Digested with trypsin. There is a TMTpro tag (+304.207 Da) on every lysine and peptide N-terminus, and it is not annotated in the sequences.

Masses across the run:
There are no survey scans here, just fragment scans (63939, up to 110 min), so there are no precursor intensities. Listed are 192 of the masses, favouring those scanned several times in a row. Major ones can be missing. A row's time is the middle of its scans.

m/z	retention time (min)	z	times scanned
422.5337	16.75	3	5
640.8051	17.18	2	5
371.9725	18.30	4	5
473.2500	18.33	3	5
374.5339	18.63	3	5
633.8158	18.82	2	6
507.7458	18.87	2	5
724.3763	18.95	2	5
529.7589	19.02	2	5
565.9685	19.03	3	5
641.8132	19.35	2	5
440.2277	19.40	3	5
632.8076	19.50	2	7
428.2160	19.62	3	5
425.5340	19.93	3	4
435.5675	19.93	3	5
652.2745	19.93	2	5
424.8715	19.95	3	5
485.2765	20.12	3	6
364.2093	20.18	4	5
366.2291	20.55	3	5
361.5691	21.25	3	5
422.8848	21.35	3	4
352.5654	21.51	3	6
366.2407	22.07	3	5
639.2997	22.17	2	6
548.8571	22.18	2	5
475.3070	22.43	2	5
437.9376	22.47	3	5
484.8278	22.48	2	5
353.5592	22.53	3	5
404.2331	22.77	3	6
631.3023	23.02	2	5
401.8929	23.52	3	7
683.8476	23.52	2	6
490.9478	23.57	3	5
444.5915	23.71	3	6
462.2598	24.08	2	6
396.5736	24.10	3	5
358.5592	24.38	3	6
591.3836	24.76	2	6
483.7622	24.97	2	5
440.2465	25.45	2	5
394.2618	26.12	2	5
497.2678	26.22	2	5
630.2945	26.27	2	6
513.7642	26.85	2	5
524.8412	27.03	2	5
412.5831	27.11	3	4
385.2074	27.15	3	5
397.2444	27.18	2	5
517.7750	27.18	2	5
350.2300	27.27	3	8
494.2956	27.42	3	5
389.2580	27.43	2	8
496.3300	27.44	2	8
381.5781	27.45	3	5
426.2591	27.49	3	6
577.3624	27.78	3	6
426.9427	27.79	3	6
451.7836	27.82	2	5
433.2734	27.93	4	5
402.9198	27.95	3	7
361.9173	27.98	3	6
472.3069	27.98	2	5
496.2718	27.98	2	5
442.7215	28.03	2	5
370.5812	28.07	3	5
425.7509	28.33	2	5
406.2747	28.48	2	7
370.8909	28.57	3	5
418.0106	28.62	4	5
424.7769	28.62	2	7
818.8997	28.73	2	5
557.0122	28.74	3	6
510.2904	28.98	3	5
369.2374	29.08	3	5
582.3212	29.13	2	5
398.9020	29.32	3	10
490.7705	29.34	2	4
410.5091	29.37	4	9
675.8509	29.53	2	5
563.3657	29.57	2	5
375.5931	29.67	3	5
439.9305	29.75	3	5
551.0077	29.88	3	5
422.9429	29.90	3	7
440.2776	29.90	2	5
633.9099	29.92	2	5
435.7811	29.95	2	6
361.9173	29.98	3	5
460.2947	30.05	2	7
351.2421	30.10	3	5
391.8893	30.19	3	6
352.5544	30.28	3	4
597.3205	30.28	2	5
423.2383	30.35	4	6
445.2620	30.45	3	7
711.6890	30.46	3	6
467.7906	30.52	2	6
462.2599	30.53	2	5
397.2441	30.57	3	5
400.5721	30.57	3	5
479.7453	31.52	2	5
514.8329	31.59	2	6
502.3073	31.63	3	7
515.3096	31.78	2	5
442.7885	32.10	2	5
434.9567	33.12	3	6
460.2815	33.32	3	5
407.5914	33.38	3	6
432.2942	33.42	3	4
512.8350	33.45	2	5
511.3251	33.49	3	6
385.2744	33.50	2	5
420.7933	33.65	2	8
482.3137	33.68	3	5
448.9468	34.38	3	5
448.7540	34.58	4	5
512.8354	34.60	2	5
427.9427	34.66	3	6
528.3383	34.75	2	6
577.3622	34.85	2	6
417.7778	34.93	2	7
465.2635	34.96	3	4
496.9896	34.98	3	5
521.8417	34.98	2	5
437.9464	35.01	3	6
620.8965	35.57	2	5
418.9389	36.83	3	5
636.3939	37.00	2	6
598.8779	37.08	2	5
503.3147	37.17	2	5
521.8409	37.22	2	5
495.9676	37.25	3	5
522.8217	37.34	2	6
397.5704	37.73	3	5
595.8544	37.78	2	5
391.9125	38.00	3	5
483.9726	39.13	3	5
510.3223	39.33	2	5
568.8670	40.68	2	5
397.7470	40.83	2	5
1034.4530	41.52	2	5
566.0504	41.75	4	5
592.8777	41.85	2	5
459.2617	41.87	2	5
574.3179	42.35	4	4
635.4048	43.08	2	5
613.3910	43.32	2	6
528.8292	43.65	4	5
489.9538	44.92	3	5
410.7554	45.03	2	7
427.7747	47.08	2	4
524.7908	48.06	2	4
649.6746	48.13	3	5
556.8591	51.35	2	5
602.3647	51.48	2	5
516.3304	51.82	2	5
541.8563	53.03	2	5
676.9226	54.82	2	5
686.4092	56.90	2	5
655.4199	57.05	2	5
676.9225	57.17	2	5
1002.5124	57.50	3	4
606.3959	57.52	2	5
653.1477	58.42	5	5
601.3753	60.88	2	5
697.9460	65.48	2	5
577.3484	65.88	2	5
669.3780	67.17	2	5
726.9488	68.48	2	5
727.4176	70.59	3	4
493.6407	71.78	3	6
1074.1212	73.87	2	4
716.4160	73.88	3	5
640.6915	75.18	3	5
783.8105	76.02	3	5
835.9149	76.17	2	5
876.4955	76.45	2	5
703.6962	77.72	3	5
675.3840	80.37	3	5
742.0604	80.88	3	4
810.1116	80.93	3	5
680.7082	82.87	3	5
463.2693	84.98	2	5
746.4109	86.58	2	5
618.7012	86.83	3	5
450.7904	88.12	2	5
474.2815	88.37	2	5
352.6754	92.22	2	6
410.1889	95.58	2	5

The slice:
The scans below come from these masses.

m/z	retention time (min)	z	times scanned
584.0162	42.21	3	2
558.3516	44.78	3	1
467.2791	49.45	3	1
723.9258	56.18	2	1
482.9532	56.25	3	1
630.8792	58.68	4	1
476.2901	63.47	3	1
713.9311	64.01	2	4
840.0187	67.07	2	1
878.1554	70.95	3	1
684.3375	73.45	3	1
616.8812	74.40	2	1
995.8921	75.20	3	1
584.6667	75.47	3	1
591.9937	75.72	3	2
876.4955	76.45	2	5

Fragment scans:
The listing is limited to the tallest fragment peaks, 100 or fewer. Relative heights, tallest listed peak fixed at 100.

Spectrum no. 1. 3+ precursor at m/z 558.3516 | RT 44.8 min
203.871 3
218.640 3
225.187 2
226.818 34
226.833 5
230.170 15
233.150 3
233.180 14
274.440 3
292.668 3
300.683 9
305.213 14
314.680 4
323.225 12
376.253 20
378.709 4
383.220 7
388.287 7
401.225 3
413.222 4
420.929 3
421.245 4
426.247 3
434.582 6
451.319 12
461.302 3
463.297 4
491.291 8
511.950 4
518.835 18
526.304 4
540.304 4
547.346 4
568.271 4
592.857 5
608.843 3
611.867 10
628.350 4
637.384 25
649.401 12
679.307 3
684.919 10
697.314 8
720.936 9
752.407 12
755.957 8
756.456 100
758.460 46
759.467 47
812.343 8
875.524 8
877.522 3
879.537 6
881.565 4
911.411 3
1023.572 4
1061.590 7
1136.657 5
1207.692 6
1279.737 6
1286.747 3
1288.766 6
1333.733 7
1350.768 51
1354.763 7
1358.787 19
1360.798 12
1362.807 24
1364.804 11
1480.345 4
Suggested sequence: ALKDGEK
Confidence: 0.99
Fragment assignments: 451.319 y1, 637.384 y3, 752.407 y4, 592.857 y5++, 649.401 y6++, 376.253 b1, 518.835 b4++, 547.346 b5++, 611.867 b6++, 305.213 intact tag

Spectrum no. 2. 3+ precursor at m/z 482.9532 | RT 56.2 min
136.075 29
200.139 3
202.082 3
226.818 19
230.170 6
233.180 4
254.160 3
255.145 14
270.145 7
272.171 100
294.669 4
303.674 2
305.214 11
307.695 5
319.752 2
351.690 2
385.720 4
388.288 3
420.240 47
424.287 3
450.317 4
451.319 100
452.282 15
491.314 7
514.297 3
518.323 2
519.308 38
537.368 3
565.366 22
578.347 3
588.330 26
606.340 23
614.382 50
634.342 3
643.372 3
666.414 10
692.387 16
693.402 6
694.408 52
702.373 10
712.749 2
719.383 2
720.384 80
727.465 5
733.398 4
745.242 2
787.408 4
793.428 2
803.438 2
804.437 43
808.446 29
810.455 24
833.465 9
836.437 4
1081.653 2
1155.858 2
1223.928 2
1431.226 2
Suggested sequence: DVSNLYK
Confidence: 0.99
Fragment assignments: 451.319 y1, 614.382 y2, 307.695 y2++, 727.465 y3, 420.240 b1, 519.308 b2, 606.340 b3, 720.384 b4, 833.465 b5, 588.330 b3-H2O, 702.373 b4-H2O, 491.314 a2, 578.347 a3, 692.387 a4, 202.082 int. SN, 136.075 imm. Y, 305.214 intact tag

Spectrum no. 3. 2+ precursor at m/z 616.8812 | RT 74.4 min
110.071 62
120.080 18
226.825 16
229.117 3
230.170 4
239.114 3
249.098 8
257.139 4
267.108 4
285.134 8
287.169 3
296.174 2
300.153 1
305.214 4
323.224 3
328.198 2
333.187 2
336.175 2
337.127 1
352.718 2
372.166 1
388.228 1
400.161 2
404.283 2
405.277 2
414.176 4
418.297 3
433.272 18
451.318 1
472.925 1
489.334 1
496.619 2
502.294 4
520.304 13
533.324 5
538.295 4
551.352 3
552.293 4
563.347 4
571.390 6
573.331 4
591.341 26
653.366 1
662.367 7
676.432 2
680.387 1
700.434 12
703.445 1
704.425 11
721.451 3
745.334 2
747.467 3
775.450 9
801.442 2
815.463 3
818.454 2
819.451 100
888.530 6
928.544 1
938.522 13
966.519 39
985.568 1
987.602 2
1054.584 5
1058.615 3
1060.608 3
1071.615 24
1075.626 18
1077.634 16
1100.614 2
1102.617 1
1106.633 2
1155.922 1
Suggested sequence: LDELIVAR
Confidence: 0.90
Fragment assignments: 571.390 y5, 700.434 y6, 815.463 y7, 418.297 b1, 533.324 b2, 662.367 b3, 775.450 b4, 888.530 b5, 987.602 b6, 328.198 y3-NH3, 305.214 intact tag

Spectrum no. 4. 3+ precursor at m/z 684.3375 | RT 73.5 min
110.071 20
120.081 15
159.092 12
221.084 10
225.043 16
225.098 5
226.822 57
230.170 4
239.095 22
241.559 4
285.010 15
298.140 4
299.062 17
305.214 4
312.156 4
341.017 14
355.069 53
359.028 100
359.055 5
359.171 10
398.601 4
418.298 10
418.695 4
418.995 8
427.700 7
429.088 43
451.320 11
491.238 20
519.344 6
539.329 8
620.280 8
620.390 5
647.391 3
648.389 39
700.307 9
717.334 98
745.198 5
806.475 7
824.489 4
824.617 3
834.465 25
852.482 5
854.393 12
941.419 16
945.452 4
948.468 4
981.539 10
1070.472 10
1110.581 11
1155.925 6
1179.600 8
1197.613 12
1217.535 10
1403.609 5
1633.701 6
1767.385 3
Suggested sequence: LTEWFESHPEAMNR
Confidence: 0.99
Fragment assignments: 491.238 y4, 620.280 y5, 717.334 y6, 359.171 y6++, 854.393 y7, 427.700 y7++, 941.419 y8, 1070.472 y9, 1217.535 y10, 1403.609 y11, 1633.701 y13, 418.298 b1, 519.344 b2, 648.389 b3, 834.465 b4, 981.539 b5, 1110.581 b6, 1197.613 b7, 700.307 y6-NH3, 418.695 y7-H2O++, 1179.600 b7-H2O, 620.390 a3, 806.475 a4, 225.098 int. SH, 298.140 int. PEA, 110.071 imm. H, 120.081 imm. F, 159.092 imm. W, 305.214 intact tag

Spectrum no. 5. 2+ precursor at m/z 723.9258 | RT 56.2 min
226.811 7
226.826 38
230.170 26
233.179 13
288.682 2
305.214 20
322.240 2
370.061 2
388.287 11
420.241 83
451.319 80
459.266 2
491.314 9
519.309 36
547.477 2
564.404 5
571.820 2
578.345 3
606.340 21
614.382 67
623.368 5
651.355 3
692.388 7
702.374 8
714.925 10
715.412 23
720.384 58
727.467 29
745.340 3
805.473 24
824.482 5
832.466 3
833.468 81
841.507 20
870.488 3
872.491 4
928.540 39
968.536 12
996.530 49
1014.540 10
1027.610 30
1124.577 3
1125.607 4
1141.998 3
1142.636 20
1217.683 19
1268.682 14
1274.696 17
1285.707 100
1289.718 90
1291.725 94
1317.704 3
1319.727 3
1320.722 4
The same neutral mass as scan 2, at another charge and at about the same time. The peaks in common include scan 2's b1, b2, b3, b4, b5, y1, y2 and y3.
Suggested sequence: DVSNLYK
Confidence: 0.99
Fragment assignments: 451.319 y1, 614.382 y2, 727.467 y3, 841.507 y4, 928.540 y5, 1027.610 y6, 420.241 b1, 519.309 b2, 606.340 b3, 720.384 b4, 833.468 b5, 996.530 b6, 824.482 y4-NH3, 702.374 b4-H2O, 491.314 a2, 578.345 a3, 692.388 a4, 805.473 a5, 968.536 a6, 714.925 precursor-H2O++, 715.412 precursor-NH3++, 305.214 intact tag

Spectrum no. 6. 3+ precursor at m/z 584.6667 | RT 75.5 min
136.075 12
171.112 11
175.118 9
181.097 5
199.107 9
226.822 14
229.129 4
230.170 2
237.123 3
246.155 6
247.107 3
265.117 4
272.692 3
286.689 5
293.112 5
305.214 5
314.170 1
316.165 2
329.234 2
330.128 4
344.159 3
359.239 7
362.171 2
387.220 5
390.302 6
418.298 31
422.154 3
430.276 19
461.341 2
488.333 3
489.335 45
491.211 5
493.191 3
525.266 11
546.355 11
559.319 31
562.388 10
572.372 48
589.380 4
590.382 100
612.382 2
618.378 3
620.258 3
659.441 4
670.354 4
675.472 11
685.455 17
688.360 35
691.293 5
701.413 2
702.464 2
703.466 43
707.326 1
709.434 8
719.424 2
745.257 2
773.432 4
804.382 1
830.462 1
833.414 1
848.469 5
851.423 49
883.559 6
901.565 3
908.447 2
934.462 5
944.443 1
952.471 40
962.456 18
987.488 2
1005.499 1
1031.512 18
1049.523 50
Suggested sequence: LATLPTYEEAIAR
Confidence: 0.99
Fragment assignments: 175.118 y1, 246.155 y2, 359.239 y3, 430.276 y4, 559.319 y5, 688.360 y6, 851.423 y7, 952.471 y8, 1049.523 y9, 525.266 y9++, 418.298 b1, 489.335 b2, 590.382 b3, 703.466 b4, 901.565 b6, 229.129 y2-NH3, 670.354 y6-H2O, 833.414 y7-H2O, 934.462 y8-H2O, 1031.512 y9-H2O, 572.372 b3-H2O, 685.455 b4-H2O, 883.559 b6-H2O, 390.302 a1, 461.341 a2, 562.388 a3, 675.472 a4, 171.112 int. PT-CO, 181.097 int. PT-H2O, 199.107 int. PT, 237.123 int. TY-CO, 247.107 int. TY-H2O, 265.117 int. TY, 293.112 int. YE, 314.170 int. EAI, 330.128 int. EEA, 344.159 int. PTY-H2O, 362.171 int. PTY, 422.154 int. YEE, 491.211 int. PTYE, 493.191 int. YEEA, 620.258 int. PTYEE, 691.293 int. PTYEEA, 136.075 imm. Y, 305.214 intact tag
Likely co-fragmented peptide: IAETEMPGLM[Oxidation]ALR/3 at m/z 584.65, with 618.378 b3, 719.424 b4, 773.432 y7, 848.469 b5

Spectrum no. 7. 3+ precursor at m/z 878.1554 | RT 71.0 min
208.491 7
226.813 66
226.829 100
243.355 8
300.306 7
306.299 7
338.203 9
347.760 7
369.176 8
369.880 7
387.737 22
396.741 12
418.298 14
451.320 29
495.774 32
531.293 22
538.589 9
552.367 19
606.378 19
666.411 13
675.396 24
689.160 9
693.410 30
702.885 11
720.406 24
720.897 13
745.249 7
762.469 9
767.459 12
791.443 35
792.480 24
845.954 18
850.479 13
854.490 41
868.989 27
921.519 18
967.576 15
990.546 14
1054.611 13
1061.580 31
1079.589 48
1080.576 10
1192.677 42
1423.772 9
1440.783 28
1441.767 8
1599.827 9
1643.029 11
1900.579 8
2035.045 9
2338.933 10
Suggested sequence: TSLSVESAIPTSTSLSTNTK
Confidence: 0.99
Fragment assignments: 451.320 y1, 552.367 y2, 666.411 y3, 767.459 y4, 854.490 y5, 967.576 y6, 1054.611 y7, 1440.783 y11, 720.897 y11++, 606.378 b3, 693.410 b4, 792.480 b5, 921.519 b6, 1079.589 b8, 1192.677 b9, 1423.772 y11-NH3, 675.396 b4-H2O, 990.546 b7-H2O, 1061.580 b8-H2O

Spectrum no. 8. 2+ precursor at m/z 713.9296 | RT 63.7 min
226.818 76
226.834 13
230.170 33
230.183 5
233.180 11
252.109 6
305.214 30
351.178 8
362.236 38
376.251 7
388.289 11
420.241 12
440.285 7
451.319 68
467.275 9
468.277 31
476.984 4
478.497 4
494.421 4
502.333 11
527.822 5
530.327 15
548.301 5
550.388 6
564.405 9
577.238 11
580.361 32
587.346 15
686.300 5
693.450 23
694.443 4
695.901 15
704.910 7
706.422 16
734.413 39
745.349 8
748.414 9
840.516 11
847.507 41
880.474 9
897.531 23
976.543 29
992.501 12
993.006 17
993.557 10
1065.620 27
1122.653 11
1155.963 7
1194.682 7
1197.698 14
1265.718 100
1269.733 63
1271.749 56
Suggested sequence: GPAGFIEK
Confidence: 0.99
Fragment assignments: 451.319 y1, 580.361 y2, 693.450 y3, 840.516 y4, 897.531 y5, 1065.620 y7, 362.236 b1, 530.327 b3, 587.346 b4, 734.413 b5, 847.507 b6, 976.543 b7, 502.333 a3, 706.422 a5, 305.214 intact tag

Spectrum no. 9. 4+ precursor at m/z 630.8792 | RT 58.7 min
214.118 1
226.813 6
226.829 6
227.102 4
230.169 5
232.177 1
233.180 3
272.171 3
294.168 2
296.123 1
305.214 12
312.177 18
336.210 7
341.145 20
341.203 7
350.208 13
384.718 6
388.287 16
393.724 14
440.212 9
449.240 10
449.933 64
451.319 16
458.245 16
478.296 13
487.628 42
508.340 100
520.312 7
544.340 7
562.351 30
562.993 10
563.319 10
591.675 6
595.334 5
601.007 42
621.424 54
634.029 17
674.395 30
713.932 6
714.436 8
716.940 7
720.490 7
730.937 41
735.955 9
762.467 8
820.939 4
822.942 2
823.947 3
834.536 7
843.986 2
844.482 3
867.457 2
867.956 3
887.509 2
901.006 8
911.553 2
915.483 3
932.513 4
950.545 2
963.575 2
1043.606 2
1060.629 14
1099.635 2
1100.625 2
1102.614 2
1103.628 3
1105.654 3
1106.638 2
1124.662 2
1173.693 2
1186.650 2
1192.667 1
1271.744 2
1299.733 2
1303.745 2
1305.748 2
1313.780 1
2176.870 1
Suggested sequence: GISHSEKLPENVIGK
Confidence: 0.99
Fragment assignments: 451.319 y1, 508.340 y2, 621.424 y3, 720.490 y4, 834.536 y5, 963.575 y6, 1060.629 y7, 911.553 y11++, 562.351 b3, 350.208 b4++, 393.724 b5++, 915.483 b6, 458.245 b6++, 674.395 b7++, 449.933 b7+++, 730.937 b8++, 487.628 b8+++, 843.986 b10++, 562.993 b10+++, 901.006 b11++, 601.007 b11+++, 950.545 b12++, 634.029 b12+++, 1043.606 y7-NH3, 544.340 b3-H2O, 341.203 b4-H2O++, 384.718 b5-H2O++, 449.240 b6-H2O++, 214.118 int. NV, 227.102 int. PE, 341.145 int. PEN, 440.212 int. PENV, 762.467 int. SEKL, 305.214 intact tag, 844.482 b10++ isotope

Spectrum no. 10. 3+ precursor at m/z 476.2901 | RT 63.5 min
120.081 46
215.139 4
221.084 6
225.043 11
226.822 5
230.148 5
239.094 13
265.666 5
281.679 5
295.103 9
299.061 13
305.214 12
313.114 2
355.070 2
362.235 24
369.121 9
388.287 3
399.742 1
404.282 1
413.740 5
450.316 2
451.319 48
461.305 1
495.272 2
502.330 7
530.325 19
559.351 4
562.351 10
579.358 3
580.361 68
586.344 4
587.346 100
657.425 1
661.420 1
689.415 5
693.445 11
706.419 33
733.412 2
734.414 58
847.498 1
Same neutral mass as scan 8, at another charge and at about the same time. The peaks in common include that scan's b1, b3, b4, b5, b6, y1, y2 and y3.
Suggested sequence: GPAGFIEK
Confidence: 0.99
Fragment assignments: 451.319 y1, 580.361 y2, 693.445 y3, 362.235 b1, 530.325 b3, 587.346 b4, 734.414 b5, 847.498 b6, 562.351 y2-H2O, 281.679 y2-H2O++, 502.330 a3, 559.351 a4, 706.419 a5, 120.081 imm. F, 305.214 intact tag

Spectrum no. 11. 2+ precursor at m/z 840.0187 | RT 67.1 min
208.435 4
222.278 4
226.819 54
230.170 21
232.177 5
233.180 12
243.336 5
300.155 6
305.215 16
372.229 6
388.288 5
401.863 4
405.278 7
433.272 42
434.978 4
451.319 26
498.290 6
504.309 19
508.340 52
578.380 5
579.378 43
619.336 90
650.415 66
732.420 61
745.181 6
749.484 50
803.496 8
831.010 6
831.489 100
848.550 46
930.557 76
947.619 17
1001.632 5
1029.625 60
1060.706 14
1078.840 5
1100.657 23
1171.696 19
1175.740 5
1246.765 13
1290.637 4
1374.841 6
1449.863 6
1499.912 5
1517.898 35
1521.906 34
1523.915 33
Suggested sequence: QADLVVVAAGK
Confidence: 0.99
Fragment assignments: 451.319 y1, 508.340 y2, 579.378 y3, 650.415 y4, 749.484 y5, 848.550 y6, 947.619 y7, 1060.706 y8, 1175.740 y9, 1246.765 y10, 433.272 b1, 504.309 b2, 619.336 b3, 732.420 b4, 831.489 b5, 930.557 b6, 1029.625 b7, 1100.657 b8, 1171.696 b9, 405.278 a1, 803.496 a5, 1001.632 a7, 831.010 precursor-H2O++, 300.155 int. ADL, 305.215 intact tag

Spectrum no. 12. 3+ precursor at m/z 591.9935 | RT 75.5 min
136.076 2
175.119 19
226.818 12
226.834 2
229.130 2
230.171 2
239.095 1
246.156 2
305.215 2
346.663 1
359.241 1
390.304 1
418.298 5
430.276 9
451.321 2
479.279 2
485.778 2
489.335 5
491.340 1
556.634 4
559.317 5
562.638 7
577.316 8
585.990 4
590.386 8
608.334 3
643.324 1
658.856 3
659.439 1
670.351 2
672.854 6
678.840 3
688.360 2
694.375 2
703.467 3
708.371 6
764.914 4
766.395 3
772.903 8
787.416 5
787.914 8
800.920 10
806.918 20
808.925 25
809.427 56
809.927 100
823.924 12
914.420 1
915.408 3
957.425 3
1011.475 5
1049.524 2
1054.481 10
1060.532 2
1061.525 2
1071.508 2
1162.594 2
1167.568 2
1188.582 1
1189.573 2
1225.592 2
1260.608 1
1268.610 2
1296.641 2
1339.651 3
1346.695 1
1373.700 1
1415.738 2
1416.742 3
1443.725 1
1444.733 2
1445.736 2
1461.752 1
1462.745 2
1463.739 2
Compared with scan 6, this peptide measures about 21.98 Da heavier. The peaks in common include scan 6's b2, b3, b4, y1, y2, y3, y4 and y5. Moved by the same mass: scan 6's y9 to 1071.508.
Suggested sequence: LATLPTYEEAIAR + a sodium ion in place of a proton (+21.982 Da) (site open)
Confidence: 0.90
Fragment assignments: 175.119 y1, 246.156 y2, 359.241 y3, 430.276 y4, 559.317 y5, 1071.508 y9, 643.324 y11++, 678.840 y12++, 418.298 b1, 489.335 b2, 590.386 b3, 703.467 b4, 1415.738 b10, 229.130 y2-NH3, 957.425 y8-NH3, 1054.481 y9-NH3, 1167.568 y10-NH3, 1268.610 y11-NH3, 1339.651 y12-NH3, 390.304 a1, 585.990 precursor-H2O+++, 136.076 imm. Y, 305.215 intact tag, 1416.742 b10 isotope

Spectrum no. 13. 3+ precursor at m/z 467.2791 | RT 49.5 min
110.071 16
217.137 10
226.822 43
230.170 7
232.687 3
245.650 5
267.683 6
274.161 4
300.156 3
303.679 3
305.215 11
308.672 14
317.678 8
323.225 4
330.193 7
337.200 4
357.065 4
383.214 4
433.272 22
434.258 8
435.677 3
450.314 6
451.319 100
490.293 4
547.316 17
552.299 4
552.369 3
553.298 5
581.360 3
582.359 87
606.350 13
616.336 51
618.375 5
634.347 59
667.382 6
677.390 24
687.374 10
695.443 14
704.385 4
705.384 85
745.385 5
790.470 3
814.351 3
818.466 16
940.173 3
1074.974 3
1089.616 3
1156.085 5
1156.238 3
Suggested sequence: QGGSALMK
Confidence: 0.99
Fragment assignments: 451.319 y1, 582.359 y2, 695.443 y3, 433.272 b1, 490.293 b2, 547.316 b3, 634.347 b4, 705.384 b5, 818.466 b6, 616.336 b4-H2O, 687.374 b5-H2O, 606.350 a4, 677.390 a5, 790.470 a6, 305.215 intact tag

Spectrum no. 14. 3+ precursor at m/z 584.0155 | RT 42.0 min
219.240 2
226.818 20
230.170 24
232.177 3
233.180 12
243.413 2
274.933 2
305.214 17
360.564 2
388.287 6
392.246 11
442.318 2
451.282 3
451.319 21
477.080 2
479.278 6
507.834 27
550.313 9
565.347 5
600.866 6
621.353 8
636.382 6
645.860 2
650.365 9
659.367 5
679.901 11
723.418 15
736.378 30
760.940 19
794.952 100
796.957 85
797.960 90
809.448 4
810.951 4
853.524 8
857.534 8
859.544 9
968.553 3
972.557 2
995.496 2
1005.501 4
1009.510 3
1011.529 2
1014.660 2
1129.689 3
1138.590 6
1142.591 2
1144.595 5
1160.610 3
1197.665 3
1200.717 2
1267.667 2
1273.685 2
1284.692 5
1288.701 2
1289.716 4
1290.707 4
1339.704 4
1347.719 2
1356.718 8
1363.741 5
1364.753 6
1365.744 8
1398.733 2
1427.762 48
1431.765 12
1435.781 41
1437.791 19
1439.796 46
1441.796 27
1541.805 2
Suggested sequence: SSAADMKK
Confidence: 0.99
Fragment assignments: 451.319 y1, 442.318 y2++, 1014.660 y3, 507.834 y3++, 1129.689 y4, 565.347 y4++, 1200.717 y5, 600.866 y5++, 636.382 y6++, 679.901 y7++, 392.246 b1, 479.278 b2, 550.313 b3, 621.353 b4, 736.378 b5, 650.365 b7++, 451.282 a2, 305.214 intact tag

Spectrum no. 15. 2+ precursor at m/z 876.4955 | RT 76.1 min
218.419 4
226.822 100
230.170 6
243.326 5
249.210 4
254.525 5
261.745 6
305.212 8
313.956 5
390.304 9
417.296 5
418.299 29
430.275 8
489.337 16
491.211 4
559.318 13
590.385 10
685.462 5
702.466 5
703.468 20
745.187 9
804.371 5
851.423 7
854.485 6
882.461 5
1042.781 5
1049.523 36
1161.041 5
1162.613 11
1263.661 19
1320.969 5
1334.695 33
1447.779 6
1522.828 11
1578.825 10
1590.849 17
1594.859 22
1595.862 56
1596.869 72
Same neutral mass as scan 6, at another charge. The peaks in common include that scan's b1, b2, b3, b4, y4, y5, y7 and y9.
Suggested sequence: LATLPTYEEAIAR
Confidence: 0.99
Fragment assignments: 430.275 y4, 559.318 y5, 851.423 y7, 1049.523 y9, 1162.613 y10, 1263.661 y11, 1334.695 y12, 418.299 b1, 489.337 b2, 590.385 b3, 703.468 b4, 685.462 b4-H2O, 390.304 a1, 491.211 int. PTYE, 305.212 intact tag

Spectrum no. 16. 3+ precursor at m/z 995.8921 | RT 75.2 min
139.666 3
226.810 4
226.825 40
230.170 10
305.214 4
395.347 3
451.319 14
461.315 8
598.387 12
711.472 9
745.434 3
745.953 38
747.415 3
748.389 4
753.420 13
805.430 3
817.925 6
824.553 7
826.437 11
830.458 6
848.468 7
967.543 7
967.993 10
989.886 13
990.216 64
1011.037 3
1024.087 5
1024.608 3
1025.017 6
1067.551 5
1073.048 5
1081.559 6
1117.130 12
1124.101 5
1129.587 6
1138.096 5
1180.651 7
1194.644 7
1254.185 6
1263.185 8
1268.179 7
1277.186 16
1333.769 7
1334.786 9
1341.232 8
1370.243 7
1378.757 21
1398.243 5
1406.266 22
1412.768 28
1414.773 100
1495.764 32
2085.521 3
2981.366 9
Suggested sequence: RYEGEIIQSDRPGENILLFK
Confidence: 0.99
Fragment assignments: 451.319 y1, 598.387 y2, 711.472 y3, 824.553 y4, 1334.786 y9, 745.953 y10++, 1024.087 y15++, 1117.130 y17++, 1263.185 y19++, 461.315 b1, 753.420 b3, 1495.764 b10, 748.389 b10++, 826.437 b11++, 967.993 b14++, 1025.017 b15++, 1081.559 b16++, 1138.096 b17++, 1194.644 b18++, 1268.179 b19++, 1254.185 y19-H2O++, 817.925 b11-NH3++, 1073.048 b16-NH3++, 1129.587 b17-NH3++, 989.886 precursor-H2O+++, 990.216 precursor-NH3+++, 305.214 intact tag

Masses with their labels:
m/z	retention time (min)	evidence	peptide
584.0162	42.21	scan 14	SSAADMKK
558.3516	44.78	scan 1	ALKDGEK
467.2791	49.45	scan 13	QGGSALMK
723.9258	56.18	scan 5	DVSNLYK
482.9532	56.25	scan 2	DVSNLYK
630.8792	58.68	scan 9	GISHSEKLPENVIGK
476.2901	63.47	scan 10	GPAGFIEK
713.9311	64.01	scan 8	GPAGFIEK
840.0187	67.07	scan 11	QADLVVVAAGK
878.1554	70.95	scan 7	TSLSVESAIPTSTSLSTNTK
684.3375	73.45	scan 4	LTEWFESHPEAMNR
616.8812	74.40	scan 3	LDELIVAR
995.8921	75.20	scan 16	RYEGEIIQSDRPGENILLFK
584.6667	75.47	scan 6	LATLPTYEEAIAR
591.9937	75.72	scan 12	LATLPTYEEAIAR and a sodium ion in place of a proton (+21.982 Da), position not fixed by the fragments
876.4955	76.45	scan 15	LATLPTYEEAIAR